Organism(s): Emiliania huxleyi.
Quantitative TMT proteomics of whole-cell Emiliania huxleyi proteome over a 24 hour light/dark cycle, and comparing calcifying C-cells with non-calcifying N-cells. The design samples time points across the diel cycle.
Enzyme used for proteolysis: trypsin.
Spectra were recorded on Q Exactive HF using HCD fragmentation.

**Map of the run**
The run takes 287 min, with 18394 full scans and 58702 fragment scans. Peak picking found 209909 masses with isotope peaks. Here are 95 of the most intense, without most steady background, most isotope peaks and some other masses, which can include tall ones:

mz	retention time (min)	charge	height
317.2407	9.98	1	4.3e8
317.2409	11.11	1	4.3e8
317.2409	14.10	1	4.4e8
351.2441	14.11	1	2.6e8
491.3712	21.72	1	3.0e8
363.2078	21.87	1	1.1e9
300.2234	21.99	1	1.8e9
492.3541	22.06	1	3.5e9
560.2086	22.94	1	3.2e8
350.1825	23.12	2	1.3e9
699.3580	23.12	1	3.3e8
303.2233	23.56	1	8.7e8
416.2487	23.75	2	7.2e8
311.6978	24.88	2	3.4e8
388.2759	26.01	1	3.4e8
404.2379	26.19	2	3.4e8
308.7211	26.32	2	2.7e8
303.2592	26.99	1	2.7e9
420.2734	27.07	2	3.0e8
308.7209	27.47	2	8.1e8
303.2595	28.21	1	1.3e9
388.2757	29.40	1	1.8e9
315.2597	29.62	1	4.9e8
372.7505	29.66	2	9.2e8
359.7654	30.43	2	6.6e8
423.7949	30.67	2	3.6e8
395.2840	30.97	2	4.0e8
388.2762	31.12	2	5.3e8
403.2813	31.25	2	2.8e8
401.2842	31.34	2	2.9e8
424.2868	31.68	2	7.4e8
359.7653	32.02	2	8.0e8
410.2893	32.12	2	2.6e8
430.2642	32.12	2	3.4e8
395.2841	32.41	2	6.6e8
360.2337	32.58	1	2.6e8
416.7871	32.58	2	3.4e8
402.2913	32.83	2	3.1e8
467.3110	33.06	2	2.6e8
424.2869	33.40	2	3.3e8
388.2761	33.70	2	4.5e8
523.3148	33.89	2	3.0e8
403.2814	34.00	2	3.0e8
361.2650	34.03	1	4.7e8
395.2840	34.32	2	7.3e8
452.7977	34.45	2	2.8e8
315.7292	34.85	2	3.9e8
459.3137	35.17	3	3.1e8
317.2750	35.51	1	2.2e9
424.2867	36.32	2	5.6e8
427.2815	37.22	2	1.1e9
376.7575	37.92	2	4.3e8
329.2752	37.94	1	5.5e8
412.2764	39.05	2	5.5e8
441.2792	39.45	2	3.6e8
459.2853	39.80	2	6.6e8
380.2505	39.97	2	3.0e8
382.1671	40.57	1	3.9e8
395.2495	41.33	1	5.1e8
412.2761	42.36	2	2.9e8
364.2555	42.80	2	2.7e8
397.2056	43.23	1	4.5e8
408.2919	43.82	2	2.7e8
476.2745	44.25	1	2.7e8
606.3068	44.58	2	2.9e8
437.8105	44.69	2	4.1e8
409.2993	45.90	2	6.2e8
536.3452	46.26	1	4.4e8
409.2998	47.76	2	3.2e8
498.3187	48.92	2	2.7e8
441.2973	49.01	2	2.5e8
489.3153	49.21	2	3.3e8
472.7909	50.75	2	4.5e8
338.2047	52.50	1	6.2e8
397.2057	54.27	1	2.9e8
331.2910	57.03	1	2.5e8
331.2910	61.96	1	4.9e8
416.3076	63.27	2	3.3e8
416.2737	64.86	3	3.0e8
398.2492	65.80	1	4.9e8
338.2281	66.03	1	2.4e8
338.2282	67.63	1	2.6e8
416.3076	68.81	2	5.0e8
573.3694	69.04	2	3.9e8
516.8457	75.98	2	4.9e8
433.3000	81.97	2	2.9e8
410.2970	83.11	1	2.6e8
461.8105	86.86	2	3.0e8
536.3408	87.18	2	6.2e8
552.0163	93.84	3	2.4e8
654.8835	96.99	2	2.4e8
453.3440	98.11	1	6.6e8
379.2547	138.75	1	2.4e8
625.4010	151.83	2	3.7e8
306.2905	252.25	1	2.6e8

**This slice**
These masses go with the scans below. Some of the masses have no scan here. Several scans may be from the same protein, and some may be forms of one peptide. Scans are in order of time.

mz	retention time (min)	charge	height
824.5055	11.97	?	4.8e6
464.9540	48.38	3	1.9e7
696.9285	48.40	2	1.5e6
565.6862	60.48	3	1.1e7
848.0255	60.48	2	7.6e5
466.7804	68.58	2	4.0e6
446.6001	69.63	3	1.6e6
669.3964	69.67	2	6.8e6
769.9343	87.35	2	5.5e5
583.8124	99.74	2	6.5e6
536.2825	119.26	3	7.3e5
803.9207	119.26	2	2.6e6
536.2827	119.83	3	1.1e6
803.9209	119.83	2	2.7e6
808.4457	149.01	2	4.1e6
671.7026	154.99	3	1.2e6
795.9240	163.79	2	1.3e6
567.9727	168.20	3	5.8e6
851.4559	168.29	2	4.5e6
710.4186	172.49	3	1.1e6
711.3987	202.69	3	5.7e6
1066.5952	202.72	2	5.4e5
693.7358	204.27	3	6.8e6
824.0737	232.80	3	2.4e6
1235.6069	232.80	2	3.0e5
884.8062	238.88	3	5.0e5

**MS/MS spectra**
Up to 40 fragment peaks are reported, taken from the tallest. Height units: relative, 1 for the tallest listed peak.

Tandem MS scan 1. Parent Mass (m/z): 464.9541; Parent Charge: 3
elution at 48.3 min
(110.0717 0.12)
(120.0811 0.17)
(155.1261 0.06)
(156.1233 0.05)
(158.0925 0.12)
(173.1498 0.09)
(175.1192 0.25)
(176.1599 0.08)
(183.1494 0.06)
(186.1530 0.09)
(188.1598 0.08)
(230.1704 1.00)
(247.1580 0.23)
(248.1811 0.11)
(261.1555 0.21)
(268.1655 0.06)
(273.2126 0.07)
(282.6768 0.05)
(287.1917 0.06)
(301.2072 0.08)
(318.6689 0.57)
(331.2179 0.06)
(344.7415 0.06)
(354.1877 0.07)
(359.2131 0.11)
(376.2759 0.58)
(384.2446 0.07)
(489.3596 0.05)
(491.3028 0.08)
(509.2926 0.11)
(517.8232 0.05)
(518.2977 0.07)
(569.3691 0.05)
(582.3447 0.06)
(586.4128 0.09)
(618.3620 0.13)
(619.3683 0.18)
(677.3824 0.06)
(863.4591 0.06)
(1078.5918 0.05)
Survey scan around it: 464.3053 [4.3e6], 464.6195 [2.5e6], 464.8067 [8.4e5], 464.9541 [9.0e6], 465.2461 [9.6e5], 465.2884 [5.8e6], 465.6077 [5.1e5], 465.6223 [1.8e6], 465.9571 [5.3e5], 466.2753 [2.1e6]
Annotated peaks: 376.28 [y1 +K[+229.1629]], 489.36 [y2 +I], 586.41 [y3 +P], 287.19 [b1 +[+229.1629]-G], 384.24 [b2 +P], 261.16 [b3²⁺ +H], 318.67 [b4²⁺ +D], 354.19 [b5²⁺ +A], 268.17 [internal-AVP], 110.07 [imm(H)], 230.17 [cleaved tag]
Assignment: [+229.1629]-GPHDAVPIK[+229.1629] with an M+1 precursor
ID confidence: confident

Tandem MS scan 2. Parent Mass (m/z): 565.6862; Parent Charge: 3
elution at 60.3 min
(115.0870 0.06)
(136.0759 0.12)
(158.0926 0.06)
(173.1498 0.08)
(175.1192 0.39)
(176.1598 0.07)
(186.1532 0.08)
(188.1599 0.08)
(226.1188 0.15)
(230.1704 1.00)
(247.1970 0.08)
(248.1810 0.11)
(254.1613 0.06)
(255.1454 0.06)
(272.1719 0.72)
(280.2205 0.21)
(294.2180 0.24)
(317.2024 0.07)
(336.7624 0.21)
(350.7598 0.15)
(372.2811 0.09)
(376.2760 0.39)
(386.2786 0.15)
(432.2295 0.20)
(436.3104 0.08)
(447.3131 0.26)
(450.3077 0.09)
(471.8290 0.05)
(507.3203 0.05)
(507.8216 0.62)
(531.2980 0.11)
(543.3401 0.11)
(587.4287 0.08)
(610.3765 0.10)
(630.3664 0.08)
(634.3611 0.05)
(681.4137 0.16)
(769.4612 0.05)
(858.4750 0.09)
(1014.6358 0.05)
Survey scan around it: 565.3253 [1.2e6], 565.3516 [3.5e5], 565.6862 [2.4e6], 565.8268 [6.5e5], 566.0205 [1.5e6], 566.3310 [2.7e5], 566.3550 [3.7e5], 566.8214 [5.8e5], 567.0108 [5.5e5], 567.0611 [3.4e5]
Annotated peaks: 376.28 [y1 +K[+229.1629]], 447.31 [y2 +A], 610.38 [y3 +Y], 681.41 [y4 +A], 587.43 [b1 +[+229.1629]-K[+229.1629]], 294.22 [b1²⁺], 350.76 [b2²⁺ +I], 386.28 [b3²⁺ +A], 450.31 [b4²⁺ +Q], 1014.64 [b5 +D], 507.82 [b5²⁺], 543.34 [b6²⁺ +A], 136.08 [imm(Y)], 230.17 [cleaved tag]
Assignment: [+229.1629]-K[+229.1629]IAQDAYAK[+229.1629]
ID confidence: confident

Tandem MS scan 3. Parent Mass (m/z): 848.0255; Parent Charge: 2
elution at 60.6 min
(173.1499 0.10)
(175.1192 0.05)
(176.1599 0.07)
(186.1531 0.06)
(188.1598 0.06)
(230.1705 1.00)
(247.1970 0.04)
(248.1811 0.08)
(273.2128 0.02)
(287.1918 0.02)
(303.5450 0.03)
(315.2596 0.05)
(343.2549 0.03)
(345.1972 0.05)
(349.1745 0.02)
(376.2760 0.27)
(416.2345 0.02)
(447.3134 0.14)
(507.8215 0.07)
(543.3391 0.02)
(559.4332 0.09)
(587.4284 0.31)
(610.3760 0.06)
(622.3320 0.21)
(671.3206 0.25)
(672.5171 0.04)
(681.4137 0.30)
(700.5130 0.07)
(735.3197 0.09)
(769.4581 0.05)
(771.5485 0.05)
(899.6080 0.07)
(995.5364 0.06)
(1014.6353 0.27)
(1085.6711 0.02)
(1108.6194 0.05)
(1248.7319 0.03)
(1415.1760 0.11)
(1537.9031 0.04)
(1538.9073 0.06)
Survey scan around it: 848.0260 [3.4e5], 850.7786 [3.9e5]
The same neutral mass as scan 2, at another charge and at about the same time. Shared peaks include scan 2's b1, b5, b5²⁺, b6²⁺, y1, y2, y3 and y4.
Annotated peaks: 376.28 [y1 +K[+229.1629]], 447.31 [y2 +A], 610.38 [y3 +Y], 681.41 [y4 +A], 995.54 [y7 +AQD], 1108.62 [y8 +I], 587.43 [b1 +[+229.1629]-K[+229.1629]], 700.51 [b2 +I], 771.55 [b3 +A], 899.61 [b4 +Q], 1014.64 [b5 +D], 507.82 [b5²⁺], 1085.67 [b6 +A], 543.34 [b6²⁺], 1248.73 [b7 +Y], 559.43 [a1], 672.52 [a2], 230.17 [cleaved tag]
Assignment: [+229.1629]-K[+229.1629]IAQDAYAK[+229.1629]
ID confidence: confident

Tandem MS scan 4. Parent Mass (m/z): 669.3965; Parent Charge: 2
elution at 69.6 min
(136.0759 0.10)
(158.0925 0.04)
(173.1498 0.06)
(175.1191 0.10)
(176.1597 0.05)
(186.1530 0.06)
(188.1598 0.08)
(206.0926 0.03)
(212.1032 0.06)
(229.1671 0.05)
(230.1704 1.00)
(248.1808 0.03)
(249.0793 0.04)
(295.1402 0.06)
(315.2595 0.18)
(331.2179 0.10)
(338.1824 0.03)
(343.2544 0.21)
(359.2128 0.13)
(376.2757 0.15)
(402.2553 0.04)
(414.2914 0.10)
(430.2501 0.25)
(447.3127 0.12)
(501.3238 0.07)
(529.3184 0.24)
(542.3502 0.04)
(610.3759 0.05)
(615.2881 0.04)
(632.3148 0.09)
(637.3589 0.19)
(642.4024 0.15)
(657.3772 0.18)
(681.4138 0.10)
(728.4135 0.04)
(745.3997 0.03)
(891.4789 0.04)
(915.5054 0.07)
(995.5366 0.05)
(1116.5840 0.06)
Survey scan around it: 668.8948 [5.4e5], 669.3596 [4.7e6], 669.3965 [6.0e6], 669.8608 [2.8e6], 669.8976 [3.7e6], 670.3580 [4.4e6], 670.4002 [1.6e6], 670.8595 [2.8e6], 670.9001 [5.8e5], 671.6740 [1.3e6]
Relative to scan 3, this peptide measures about 357.26 Da lighter. Recurring here: scan 3's y1, y2, y3, y4 and y7. Shifted by that mass: that scan's b2 to 343.25 (b1 here), b3 to 414.29 (b2 here), b4 to 542.35 (b3 here), b5 to 657.38 (b4 here), b6 to 728.41 (b5 here).
Annotated peaks: 376.28 [y1 +K[+229.1629]], 447.31 [y2 +A], 610.38 [y3 +Y], 681.41 [y4 +A], 995.54 [y7 +AQD], 343.25 [b1 +[+229.1629]-I], 414.29 [b2 +A], 542.35 [b3 +Q], 657.38 [b4 +D], 728.41 [b5 +A], 891.48 [b6 +Y], 315.26 [a1], 136.08 [imm(Y)], 230.17 [cleaved tag]
Assignment: [+229.1629]-IAQDAYAK[+229.1629]
ID confidence: confident

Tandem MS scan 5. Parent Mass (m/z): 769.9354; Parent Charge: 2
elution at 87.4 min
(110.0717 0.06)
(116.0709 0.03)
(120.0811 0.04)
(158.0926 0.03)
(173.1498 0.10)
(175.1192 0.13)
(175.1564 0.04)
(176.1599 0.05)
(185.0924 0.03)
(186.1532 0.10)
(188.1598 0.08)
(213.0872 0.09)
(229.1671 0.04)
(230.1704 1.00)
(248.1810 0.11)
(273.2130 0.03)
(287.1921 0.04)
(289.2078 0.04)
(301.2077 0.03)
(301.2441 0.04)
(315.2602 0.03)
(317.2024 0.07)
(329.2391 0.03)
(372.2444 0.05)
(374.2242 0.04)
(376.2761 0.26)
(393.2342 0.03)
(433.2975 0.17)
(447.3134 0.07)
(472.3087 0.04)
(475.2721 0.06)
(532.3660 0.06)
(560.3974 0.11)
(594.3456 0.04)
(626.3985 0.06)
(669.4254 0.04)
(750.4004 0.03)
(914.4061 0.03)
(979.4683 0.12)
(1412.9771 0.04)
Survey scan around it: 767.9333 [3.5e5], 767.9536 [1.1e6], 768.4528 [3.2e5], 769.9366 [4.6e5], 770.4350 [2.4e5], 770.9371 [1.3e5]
Annotated peaks: 376.28 [y1 +K[+229.1629]], 447.31 [y2 +A], 560.40 [y3 +L], 317.20 [b1 +[+229.1629]-S], 374.22 [b2 +G], 475.27 [b3 +T], 750.40 [b5 +FQ], 979.47 [b7 +ND], 289.21 [a1], 120.08 [imm(F)], 230.17 [cleaved tag]
Assignment: [+229.1629]-SGTFQNDLAK[+229.1629]
ID confidence: confident

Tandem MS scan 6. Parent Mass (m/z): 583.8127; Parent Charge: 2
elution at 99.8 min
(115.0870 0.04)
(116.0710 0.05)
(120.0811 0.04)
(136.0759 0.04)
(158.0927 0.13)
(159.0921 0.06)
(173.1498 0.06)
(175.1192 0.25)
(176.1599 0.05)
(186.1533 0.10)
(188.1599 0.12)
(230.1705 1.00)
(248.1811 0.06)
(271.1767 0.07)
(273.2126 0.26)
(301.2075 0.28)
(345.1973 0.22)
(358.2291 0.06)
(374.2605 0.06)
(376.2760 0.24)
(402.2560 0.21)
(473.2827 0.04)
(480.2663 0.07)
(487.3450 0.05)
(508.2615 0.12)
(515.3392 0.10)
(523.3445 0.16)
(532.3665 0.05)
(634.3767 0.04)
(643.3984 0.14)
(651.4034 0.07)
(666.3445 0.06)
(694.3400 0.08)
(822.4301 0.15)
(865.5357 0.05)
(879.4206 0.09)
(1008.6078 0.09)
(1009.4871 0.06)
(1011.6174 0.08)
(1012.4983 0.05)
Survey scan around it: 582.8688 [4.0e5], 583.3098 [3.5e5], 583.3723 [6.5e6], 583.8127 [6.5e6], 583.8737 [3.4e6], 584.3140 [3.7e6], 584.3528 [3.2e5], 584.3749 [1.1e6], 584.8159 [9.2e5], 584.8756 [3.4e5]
Annotated peaks: 175.12 [y1 +R], 473.28 [y5], 822.43 [y7 +YW], 345.20 [b1 +[+229.1629]-D], 508.26 [b2 +Y], 694.34 [b3 +W], 879.42 [b6 +AGG], 158.09 [y1-NH3], 271.18 [y2-NH3], 480.27 [a2], 666.34 [a3], 136.08 [imm(Y)], 159.09 [imm(W)], 230.17 [cleaved tag]
Assignment: [+229.1629]-DYWAGGLR
ID confidence: confident

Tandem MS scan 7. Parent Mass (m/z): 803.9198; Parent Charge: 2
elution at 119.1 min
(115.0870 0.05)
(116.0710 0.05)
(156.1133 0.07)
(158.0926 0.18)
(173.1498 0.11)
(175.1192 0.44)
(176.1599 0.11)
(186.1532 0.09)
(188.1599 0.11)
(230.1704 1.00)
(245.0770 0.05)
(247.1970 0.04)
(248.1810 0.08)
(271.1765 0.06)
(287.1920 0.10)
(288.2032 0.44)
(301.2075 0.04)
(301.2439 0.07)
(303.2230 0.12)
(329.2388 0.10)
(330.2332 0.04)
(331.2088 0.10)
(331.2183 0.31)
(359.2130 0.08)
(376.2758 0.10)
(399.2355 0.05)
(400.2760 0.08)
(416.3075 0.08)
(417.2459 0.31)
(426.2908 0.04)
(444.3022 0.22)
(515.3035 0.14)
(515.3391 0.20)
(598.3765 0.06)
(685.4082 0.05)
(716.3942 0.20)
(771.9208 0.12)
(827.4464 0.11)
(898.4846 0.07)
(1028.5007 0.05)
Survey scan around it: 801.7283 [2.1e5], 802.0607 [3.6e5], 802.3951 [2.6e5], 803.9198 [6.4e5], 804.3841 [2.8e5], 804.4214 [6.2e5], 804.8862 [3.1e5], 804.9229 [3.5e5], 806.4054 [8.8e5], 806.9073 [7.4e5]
Annotated peaks: 175.12 [y1 +R], 288.20 [y2 +L], 417.25 [y3 +E], 716.39 [y6 +AID], 331.22 [b1 +[+229.1629]-T], 444.30 [b2 +L], 515.34 [b3 +A], 158.09 [y1-NH3], 271.18 [y2-NH3], 399.24 [y3-H2O], 1028.50 [y9-CH4SO], 426.29 [b2-H2O], 598.38 [b4-CH4SO], 827.45 [b6-CH4SO], 898.48 [b7-CH4SO], 303.22 [a1], 416.31 [a2], 771.92 [parent-CH4SO²⁺], 245.08 [internal-DE], 230.17 [cleaved tag]
Assignment: [+229.1629]-TLAM[+15.9949]NDAIDELR
ID confidence: confident

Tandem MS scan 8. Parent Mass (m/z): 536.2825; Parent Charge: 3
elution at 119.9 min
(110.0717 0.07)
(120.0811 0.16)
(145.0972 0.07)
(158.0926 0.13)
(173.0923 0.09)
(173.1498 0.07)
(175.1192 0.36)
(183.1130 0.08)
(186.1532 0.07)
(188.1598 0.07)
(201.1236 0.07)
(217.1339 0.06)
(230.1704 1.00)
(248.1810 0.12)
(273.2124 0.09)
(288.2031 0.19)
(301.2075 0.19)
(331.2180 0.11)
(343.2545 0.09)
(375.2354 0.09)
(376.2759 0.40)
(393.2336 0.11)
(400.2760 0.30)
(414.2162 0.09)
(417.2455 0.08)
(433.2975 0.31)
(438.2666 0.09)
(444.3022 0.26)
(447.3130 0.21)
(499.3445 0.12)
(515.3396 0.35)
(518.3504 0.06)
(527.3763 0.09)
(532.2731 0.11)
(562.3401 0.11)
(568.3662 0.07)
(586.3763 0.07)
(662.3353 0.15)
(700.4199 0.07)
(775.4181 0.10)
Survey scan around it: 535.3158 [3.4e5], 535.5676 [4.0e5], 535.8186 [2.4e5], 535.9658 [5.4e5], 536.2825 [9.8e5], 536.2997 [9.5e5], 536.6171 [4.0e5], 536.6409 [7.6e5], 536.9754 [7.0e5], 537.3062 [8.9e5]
The same neutral mass as scan 7, at another charge. The peaks in common include that scan's b1, b2, b3, y1, y2 and y3.
Annotated peaks: 175.12 [y1 +R], 288.20 [y2 +L], 417.25 [y3 +E], 532.27 [y4 +D], 331.22 [b1 +[+229.1629]-T], 444.30 [b2 +L], 515.34 [b3 +A], 158.09 [y1-NH3], 230.17 [cleaved tag]
Assignment: [+229.1629]-TLAM[+15.9949]NDAIDELR
ID confidence: confident

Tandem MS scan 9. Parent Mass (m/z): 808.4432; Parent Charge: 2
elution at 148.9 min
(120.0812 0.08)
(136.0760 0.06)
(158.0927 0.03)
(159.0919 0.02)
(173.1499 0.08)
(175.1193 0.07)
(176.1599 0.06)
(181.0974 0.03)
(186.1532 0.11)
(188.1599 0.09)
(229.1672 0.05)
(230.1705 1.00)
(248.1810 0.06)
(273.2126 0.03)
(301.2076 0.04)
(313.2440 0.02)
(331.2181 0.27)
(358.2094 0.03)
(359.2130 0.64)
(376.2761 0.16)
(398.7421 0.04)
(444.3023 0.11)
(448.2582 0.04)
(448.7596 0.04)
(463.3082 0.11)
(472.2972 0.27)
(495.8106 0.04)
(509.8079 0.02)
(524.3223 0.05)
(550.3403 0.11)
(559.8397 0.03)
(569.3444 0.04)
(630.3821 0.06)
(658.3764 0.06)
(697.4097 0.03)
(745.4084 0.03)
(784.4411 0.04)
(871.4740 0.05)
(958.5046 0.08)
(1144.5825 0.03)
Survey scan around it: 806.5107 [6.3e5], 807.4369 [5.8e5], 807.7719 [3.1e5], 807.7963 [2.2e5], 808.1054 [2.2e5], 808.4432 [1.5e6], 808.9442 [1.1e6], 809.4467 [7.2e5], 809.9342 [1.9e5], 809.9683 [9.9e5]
Annotated peaks: 376.28 [y1 +K[+229.1629]], 463.31 [y2 +S], 550.34 [y3 +S], 697.41 [y4 +F], 784.44 [y5 +S], 871.47 [y6 +S], 958.50 [y7 +S], 1144.58 [y8 +W], 359.21 [b1 +[+229.1629]-E], 472.30 [b2 +L], 658.38 [b3 +W], 745.41 [b4 +S], 331.22 [a1], 444.30 [a2], 630.38 [a3], 120.08 [imm(F)], 159.09 [imm(W)], 230.17 [cleaved tag]
Assignment: [+229.1629]-ELWSSSFSSK[+229.1629]
ID confidence: confident

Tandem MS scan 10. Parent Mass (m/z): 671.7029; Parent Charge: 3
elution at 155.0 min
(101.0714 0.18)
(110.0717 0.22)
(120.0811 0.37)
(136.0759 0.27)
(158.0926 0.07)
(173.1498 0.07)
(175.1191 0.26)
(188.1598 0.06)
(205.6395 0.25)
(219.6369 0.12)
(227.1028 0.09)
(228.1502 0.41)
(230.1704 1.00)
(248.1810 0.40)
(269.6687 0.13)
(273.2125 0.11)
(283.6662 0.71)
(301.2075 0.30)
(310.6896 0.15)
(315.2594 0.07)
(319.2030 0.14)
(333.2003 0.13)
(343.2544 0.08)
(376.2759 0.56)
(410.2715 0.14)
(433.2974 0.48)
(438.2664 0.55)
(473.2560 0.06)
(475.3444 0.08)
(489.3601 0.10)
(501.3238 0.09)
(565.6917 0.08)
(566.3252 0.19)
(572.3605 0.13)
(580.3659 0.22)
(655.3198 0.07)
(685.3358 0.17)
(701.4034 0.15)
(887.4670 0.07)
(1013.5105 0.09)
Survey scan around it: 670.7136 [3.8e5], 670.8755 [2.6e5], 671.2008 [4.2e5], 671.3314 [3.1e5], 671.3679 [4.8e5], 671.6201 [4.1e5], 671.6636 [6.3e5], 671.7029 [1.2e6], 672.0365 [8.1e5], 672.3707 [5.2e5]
Annotated peaks: 376.28 [y1 +K[+229.1629]], 433.30 [y2 +G], 580.37 [y3 +F], 343.25 [b1 +[+229.1629]-L], 501.32 [b3 +GT], 572.36 [b4 +A], 701.40 [b5 +E], 887.47 [b7 +AD], 1013.51 [b9-H2O], 315.26 [a1], 120.08 [imm(F)], 230.17 [cleaved tag]
Assignment: [+229.1629]-LGTAEADGSISTTFGK[+229.1629]
ID confidence: confident

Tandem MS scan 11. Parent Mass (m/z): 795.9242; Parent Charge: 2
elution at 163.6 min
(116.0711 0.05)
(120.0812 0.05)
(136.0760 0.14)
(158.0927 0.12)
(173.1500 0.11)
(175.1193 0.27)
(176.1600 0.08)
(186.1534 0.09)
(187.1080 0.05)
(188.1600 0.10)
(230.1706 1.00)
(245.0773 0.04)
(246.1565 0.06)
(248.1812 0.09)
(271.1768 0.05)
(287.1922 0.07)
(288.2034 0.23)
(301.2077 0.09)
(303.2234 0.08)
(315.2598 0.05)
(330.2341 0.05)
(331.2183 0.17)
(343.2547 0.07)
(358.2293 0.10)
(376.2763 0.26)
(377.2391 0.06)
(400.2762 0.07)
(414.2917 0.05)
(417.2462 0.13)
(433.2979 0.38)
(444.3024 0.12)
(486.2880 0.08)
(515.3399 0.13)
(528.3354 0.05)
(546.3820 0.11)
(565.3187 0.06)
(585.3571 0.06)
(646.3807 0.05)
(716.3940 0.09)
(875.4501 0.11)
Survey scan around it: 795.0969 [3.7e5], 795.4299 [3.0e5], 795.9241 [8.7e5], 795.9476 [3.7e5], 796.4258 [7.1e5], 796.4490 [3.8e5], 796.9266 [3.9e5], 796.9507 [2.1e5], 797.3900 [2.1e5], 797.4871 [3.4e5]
Compared with scan 7, the neutral mass is about 15.99 Da lighter. Recurring here: that scan's b1, b2, b3, y1, y2, y3 and y6.
Annotated peaks: 175.12 [y1 +R], 288.20 [y2 +L], 417.25 [y3 +E], 716.39 [y6 +AID], 331.22 [b1 +[+229.1629]-T], 444.30 [b2 +L], 515.34 [b3 +A], 646.38 [b4 +M], 875.45 [b6 +ND], 158.09 [y1-NH3], 271.18 [y2-NH3], 303.22 [a1], 230.17 [cleaved tag]
Assignment: [+229.1629]-TLAMNDAIDELR
ID confidence: confident

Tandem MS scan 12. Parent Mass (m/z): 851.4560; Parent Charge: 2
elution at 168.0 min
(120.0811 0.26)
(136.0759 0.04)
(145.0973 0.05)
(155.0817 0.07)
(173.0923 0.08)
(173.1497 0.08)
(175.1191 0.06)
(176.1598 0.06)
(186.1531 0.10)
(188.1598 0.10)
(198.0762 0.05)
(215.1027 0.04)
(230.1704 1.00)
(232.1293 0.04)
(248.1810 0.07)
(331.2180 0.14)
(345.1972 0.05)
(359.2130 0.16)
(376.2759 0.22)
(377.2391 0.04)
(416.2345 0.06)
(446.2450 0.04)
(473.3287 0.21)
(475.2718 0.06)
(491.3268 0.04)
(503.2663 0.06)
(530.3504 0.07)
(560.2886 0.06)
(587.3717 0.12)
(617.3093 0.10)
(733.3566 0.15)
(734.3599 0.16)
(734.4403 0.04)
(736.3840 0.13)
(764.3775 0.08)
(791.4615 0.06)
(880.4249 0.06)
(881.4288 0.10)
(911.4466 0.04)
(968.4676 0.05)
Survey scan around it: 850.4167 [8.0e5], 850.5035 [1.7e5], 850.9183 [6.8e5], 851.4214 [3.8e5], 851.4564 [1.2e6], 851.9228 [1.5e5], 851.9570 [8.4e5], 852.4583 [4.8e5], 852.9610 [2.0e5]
Annotated peaks: 376.28 [y1 +K[+229.1629]], 473.33 [y2 +P], 530.35 [y3 +G], 587.37 [y4 +G], 734.44 [y5 +F], 791.46 [y6 +G], 359.21 [b1 +[+229.1629]-E], 416.23 [b2 +G], 503.27 [b3 +S], 560.29 [b4 +G], 617.31 [b5 +G], 764.38 [b6 +F], 911.45 [b7 +F], 968.47 [b8 +G], 331.22 [a1], 475.27 [a3], 736.38 [a6], 155.08 [internal-GP], 120.08 [imm(F)], 230.17 [cleaved tag]
Assignment: [+229.1629]-EGSGGFFGFGGPK[+229.1629]
ID confidence: confident

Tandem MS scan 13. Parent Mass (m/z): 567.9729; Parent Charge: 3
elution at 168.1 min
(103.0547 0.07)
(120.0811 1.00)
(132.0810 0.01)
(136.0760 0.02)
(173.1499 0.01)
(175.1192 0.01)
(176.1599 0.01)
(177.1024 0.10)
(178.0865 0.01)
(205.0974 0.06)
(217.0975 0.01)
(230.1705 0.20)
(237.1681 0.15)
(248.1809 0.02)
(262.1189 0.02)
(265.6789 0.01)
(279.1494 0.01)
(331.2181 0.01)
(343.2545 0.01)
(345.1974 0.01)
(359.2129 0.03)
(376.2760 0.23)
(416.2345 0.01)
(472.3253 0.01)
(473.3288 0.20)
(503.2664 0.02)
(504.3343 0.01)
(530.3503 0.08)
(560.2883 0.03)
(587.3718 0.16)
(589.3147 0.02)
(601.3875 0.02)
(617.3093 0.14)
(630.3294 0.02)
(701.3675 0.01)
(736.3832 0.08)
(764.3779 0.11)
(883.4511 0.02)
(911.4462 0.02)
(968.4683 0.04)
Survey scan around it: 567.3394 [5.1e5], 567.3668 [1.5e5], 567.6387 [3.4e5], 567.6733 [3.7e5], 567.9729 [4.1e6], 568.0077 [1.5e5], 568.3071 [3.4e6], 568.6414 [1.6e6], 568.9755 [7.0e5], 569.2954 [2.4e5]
Same neutral mass as scan 12, in a different charge state and at about the same time. The peaks in common include that scan's b5, b6, b7, b8, y1, y2, y3 and y4.
Annotated peaks: 376.28 [y1 +K[+229.1629]], 473.33 [y2 +P], 237.17 [y2²⁺], 530.35 [y3 +G], 265.68 [y3²⁺], 587.37 [y4 +G], 359.21 [b1 +[+229.1629]-E], 416.23 [b2 +G], 503.27 [b3 +S], 560.29 [b4 +G], 617.31 [b5 +G], 764.38 [b6 +F], 911.45 [b7 +F], 968.47 [b8 +G], 331.22 [a1], 589.31 [a5], 736.38 [a6], 883.45 [a7], 177.10 [internal-GF-CO], 205.10 [internal-GF], 262.12 [internal-GGF], 120.08 [imm(F)], 230.17 [cleaved tag]
Assignment: [+229.1629]-EGSGGFFGFGGPK[+229.1629]
ID confidence: confident

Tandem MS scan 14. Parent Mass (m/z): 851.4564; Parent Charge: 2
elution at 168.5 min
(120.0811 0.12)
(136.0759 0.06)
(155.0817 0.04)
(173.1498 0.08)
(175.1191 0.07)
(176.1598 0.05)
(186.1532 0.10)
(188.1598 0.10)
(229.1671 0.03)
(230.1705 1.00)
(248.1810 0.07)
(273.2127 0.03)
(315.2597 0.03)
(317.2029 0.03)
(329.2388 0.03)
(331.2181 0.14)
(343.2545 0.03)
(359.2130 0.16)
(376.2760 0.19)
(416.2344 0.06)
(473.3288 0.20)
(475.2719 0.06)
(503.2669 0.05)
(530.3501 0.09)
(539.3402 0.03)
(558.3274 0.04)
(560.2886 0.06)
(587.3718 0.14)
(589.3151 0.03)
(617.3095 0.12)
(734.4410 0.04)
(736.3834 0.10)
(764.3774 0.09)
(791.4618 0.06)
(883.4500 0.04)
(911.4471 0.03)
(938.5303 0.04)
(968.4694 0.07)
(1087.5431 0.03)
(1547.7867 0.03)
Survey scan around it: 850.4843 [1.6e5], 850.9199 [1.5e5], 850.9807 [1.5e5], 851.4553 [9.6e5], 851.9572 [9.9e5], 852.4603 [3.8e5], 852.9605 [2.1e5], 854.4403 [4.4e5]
Same precursor as scan 12. The peaks in common include scan 12's b7, b8, y1, y2, y3, y4, y5 and y6.
Annotated peaks: 376.28 [y1 +K[+229.1629]], 473.33 [y2 +P], 530.35 [y3 +G], 587.37 [y4 +G], 734.44 [y5 +F], 791.46 [y6 +G], 938.53 [y7 +F], 359.21 [b1 +[+229.1629]-E], 416.23 [b2 +G], 503.27 [b3 +S], 560.29 [b4 +G], 617.31 [b5 +G], 764.38 [b6 +F], 911.45 [b7 +F], 968.47 [b8 +G], 331.22 [a1], 475.27 [a3], 589.32 [a5], 736.38 [a6], 883.45 [a7], 155.08 [internal-GP], 120.08 [imm(F)], 230.17 [cleaved tag]
Assignment: [+229.1629]-EGSGGFFGFGGPK[+229.1629]
ID confidence: confident

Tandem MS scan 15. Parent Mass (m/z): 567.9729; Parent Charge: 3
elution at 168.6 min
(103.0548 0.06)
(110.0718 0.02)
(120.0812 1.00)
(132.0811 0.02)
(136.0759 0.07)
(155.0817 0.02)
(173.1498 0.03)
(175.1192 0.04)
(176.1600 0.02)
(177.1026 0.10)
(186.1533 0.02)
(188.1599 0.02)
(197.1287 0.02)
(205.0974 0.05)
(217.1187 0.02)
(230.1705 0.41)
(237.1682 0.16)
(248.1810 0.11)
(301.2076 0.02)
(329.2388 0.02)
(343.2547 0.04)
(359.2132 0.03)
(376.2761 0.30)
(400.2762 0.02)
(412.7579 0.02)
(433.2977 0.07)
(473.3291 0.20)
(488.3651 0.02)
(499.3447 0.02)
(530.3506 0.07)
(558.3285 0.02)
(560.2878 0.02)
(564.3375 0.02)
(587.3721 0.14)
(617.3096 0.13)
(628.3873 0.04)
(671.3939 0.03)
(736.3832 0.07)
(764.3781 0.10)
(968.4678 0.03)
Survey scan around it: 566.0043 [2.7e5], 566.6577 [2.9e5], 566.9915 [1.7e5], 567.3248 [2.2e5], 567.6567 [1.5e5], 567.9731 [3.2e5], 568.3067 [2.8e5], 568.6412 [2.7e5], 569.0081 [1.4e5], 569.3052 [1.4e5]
Same precursor as scan 13. Shared peaks include that scan's b5, b6, b8, y1, y2, y2²⁺, y3 and y4.
Annotated peaks: 376.28 [y1 +K[+229.1629]], 473.33 [y2 +P], 237.17 [y2²⁺], 530.35 [y3 +G], 587.37 [y4 +G], 359.21 [b1 +[+229.1629]-E], 560.29 [b4 +GSG], 617.31 [b5 +G], 764.38 [b6 +F], 968.47 [b8 +FG], 736.38 [a6], 155.08 [internal-GP], 177.10 [internal-GF-CO], 205.10 [internal-GF], 120.08 [imm(F)], 230.17 [cleaved tag]
Assignment: [+229.1629]-EGSGGFFGFGGPK[+229.1629]
ID confidence: confident

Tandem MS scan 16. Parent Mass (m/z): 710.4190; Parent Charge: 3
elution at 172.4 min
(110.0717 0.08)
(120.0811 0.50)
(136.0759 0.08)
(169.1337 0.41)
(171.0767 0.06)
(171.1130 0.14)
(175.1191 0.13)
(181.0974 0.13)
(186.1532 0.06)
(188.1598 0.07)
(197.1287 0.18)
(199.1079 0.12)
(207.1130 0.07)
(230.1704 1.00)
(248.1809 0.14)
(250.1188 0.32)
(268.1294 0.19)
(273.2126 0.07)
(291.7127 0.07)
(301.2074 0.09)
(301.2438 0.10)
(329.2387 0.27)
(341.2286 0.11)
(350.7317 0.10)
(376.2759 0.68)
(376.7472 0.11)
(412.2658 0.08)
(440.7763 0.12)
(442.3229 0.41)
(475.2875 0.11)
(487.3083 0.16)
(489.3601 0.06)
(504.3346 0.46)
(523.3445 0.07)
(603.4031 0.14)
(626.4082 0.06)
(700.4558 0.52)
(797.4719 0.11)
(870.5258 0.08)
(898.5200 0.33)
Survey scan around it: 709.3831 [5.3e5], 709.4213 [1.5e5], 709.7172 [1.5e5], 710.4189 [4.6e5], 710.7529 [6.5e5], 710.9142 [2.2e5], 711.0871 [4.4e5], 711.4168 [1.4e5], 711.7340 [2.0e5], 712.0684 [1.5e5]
Annotated peaks: 376.28 [y1 +K[+229.1629]], 504.33 [y2 +Q], 603.40 [y3 +V], 700.46 [y4 +P], 350.73 [y4²⁺], 329.24 [b1 +[+229.1629]-V], 442.32 [b2 +L], 626.41 [b4 +PS], 797.47 [b7 +GGG], 898.52 [b8 +T], 487.31 [y2-NH3], 301.24 [a1], 870.53 [a8], 169.13 [internal-VP-CO], 171.11 [internal-TP-CO], 181.10 [internal-TP-H2O], 197.13 [internal-VP], 199.11 [internal-TP], 120.08 [imm(F)], 230.17 [cleaved tag]
Assignment: [+229.1629]-VLPSGGGTPTSFVPVQK[+229.1629]
ID confidence: confident

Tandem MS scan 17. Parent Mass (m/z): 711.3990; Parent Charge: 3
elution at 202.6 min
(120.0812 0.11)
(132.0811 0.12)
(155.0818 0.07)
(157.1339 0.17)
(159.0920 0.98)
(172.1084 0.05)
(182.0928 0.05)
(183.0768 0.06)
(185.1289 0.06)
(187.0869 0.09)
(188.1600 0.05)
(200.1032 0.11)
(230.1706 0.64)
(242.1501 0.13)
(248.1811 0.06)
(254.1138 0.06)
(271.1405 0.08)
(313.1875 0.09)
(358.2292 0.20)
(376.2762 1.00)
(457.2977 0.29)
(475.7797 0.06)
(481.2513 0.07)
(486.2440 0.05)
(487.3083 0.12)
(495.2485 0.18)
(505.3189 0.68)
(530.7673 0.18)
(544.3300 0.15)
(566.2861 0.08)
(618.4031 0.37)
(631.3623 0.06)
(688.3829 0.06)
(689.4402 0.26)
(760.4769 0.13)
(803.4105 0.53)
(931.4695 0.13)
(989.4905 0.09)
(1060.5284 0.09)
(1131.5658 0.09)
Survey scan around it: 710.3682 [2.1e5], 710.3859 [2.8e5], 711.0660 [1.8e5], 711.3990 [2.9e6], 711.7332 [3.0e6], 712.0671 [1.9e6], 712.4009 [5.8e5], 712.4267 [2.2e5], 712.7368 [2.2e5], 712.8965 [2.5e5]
Annotated peaks: 376.28 [y1 +K[+229.1629]], 505.32 [y2 +E], 618.40 [y3 +L], 689.44 [y4 +A], 760.48 [y5 +A], 358.23 [b1 +[+229.1629]-Q], 457.30 [b2 +V], 544.33 [b3 +S], 631.36 [b4 +S], 688.38 [b5 +G], 803.41 [b6 +D], 989.49 [b7 +W], 1060.53 [b8 +A], 1131.57 [b9 +A], 487.31 [y2-H2O], 157.13 [internal-AI-CO], 172.11 [internal-QA-CO], 185.13 [internal-AI], 200.10 [internal-QA], 242.15 [internal-IQ], 271.14 [internal-QAA], 313.19 [internal-AIQ], 159.09 [imm(W)], 230.17 [cleaved tag]
Assignment: [+229.1629]-QVSSGDWAAIQAALEK[+229.1629]
ID confidence: confident

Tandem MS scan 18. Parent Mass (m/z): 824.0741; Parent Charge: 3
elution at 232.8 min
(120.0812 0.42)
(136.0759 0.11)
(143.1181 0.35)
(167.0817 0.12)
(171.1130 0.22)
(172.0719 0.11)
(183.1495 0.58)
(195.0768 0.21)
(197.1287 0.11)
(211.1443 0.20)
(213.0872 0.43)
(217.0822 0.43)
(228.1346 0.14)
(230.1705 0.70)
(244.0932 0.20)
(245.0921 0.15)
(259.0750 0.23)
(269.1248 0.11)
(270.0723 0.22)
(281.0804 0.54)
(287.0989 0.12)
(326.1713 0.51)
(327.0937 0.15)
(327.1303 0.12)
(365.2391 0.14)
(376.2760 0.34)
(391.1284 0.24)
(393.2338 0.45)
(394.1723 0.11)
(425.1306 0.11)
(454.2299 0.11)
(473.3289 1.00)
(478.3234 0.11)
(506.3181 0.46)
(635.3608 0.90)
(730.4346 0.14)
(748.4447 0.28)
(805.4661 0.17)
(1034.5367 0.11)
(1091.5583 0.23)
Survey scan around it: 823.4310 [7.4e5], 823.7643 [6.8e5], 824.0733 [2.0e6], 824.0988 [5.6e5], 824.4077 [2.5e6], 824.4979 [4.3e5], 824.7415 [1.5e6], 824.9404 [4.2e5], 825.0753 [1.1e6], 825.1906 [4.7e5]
Annotated peaks: 281.08 [y2 +M[+15.9949]D], 393.23 [b1 +[+229.1629]-Y], 506.32 [b2 +I], 635.36 [b3 +E], 748.44 [b4 +L], 805.47 [b5 +G], 1034.54 [b7 +ND], 1091.56 [b8 +G], 217.08 [y2-CH4SO], 391.13 [y3-H2O], 730.43 [b4-H2O], 365.24 [a1], 478.32 [a2], 228.13 [internal-GLG], 287.10 [internal-GND], 326.17 [internal-PID], 454.23 [internal-PIDQ], 120.08 [imm(F)], 136.08 [imm(Y)], 230.17 [cleaved tag]
Assignment: [+229.1629]-YIELGNDGLGLNFTPIDQM[+15.9949]D
ID confidence: probable

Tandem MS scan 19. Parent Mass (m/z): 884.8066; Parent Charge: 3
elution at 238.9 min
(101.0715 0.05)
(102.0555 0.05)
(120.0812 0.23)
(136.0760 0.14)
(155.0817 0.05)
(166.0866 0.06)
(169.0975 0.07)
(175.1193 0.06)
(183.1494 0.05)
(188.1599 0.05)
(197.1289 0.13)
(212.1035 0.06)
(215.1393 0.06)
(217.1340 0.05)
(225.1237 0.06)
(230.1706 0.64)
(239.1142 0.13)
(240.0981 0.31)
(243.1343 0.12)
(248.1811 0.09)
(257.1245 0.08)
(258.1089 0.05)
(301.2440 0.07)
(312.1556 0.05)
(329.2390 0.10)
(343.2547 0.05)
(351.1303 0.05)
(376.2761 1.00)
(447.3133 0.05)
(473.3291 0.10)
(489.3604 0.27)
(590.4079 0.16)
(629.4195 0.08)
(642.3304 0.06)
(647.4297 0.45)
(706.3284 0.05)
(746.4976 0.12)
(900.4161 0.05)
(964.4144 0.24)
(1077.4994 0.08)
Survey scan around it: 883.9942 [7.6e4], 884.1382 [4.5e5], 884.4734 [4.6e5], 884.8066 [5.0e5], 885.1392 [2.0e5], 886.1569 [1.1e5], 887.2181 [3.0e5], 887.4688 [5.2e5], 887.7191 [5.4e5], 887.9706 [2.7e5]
Annotated peaks: 376.28 [y1 +K[+229.1629]], 489.36 [y2 +L], 590.41 [y3 +T], 647.43 [y4 +G], 746.50 [y5 +V], 329.24 [b1 +[+229.1629]-V], 706.33 [b4 +M[+15.9949]DD], 964.41 [b6 +EE], 1077.50 [b7 +L], 629.42 [y4-H2O], 642.33 [b4-CH4SO], 900.42 [b6-CH4SO], 301.24 [a1], 197.13 [internal-TL-H2O], 215.14 [internal-TL], 225.12 [internal-EL-H2O], 240.10 [internal-EQ-H2O], 243.13 [internal-EL], 257.12 [internal-QQ], 258.11 [internal-EQ], 101.07 [imm(Q)], 102.06 [imm(E)], 230.17 [cleaved tag]
Assignment: [+229.1629]-VM[+15.9949]DDEELEQQLESLVGTLK[+229.1629] with an M+2 precursor
ID confidence: confident

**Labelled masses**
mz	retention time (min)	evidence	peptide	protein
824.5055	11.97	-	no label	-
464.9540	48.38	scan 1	[+229.1629]-GPHDAVPIK[+229.1629] with an M+1 precursor	Costars domain-containing protein (R1DVY4)
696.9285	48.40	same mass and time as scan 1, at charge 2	[+229.1629]-GPHDAVPIK[+229.1629] with an M+1 precursor	Costars domain-containing protein (R1DVY4)
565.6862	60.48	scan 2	[+229.1629]-K[+229.1629]IAQDAYAK[+229.1629]	Uncharacterized protein (A0A7S3VXY0)
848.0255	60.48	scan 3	[+229.1629]-K[+229.1629]IAQDAYAK[+229.1629]	Uncharacterized protein (A0A7S3VXY0)
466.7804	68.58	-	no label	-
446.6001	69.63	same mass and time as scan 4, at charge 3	[+229.1629]-IAQDAYAK[+229.1629]	Uncharacterized protein (A0A7S3VXY0)
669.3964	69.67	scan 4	[+229.1629]-IAQDAYAK[+229.1629]	Uncharacterized protein (A0A7S3VXY0)
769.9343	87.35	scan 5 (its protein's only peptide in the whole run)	[+229.1629]-SGTFQNDLAK[+229.1629]	Alpha-L-glutamate ligase-related protein ATP-grasp domain-containing protein (A0A7S3SSC1) (rests on one peptide)
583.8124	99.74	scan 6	[+229.1629]-DYWAGGLR	Uncharacterized protein (A0A7S3VXY0)
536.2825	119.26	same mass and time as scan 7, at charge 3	[+229.1629]-TLAM[+15.9949]NDAIDELR	Uncharacterized protein (A0A7S3VXY0)
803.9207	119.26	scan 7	[+229.1629]-TLAM[+15.9949]NDAIDELR	Uncharacterized protein (A0A7S3VXY0)
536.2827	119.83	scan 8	[+229.1629]-TLAM[+15.9949]NDAIDELR	Uncharacterized protein (A0A7S3VXY0)
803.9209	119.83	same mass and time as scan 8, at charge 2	[+229.1629]-TLAM[+15.9949]NDAIDELR	Uncharacterized protein (A0A7S3VXY0)
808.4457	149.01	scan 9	[+229.1629]-ELWSSSFSSK[+229.1629]	Uncharacterized protein (A0A7S3VXY0)
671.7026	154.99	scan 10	[+229.1629]-LGTAEADGSISTTFGK[+229.1629]	Costars domain-containing protein (R1DVY4)
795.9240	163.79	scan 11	[+229.1629]-TLAMNDAIDELR	Uncharacterized protein (A0A7S3VXY0)
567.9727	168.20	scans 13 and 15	[+229.1629]-EGSGGFFGFGGPK[+229.1629]	Uncharacterized protein (A0A7S3VXY0)
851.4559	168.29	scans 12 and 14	[+229.1629]-EGSGGFFGFGGPK[+229.1629]	Uncharacterized protein (A0A7S3VXY0)
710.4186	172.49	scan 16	[+229.1629]-VLPSGGGTPTSFVPVQK[+229.1629]	Costars domain-containing protein (R1DVY4)
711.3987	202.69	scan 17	[+229.1629]-QVSSGDWAAIQAALEK[+229.1629]	Uncharacterized protein (A0A7S3VXY0)
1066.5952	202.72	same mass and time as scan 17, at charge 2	[+229.1629]-QVSSGDWAAIQAALEK[+229.1629]	Uncharacterized protein (A0A7S3VXY0)
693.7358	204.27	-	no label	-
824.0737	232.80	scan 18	[+229.1629]-YIELGNDGLGLNFTPIDQM[+15.9949]D	Uncharacterized protein (A0A7S3VXY0)
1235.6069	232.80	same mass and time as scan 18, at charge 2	[+229.1629]-YIELGNDGLGLNFTPIDQM[+15.9949]D	Uncharacterized protein (A0A7S3VXY0)
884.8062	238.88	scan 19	[+229.1629]-VM[+15.9949]DDEELEQQLESLVGTLK[+229.1629] with an M+2 precursor	Costars domain-containing protein (R1DVY4)

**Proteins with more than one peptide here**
- Scans 1, 10, 16 and 19: 4 peptides of Costars domain-containing protein (EHUX00137_LOCUS5766, R1DVY4). These scans cover residues 135-151, 204-238 and 256-264 of its 269 residues.
- Scans 2, 3, 4, 6, 7, 8, 9, 11, 12, 13, 14, 15, 17 and 18: 8 peptides of Uncharacterized protein (EHUX00137_LOCUS1066, A0A7S3VXY0). These scans cover residues 93-100, 102-117, 129-138, 144-155, 169-181, 190-198 and 206-225 of its 225 residues.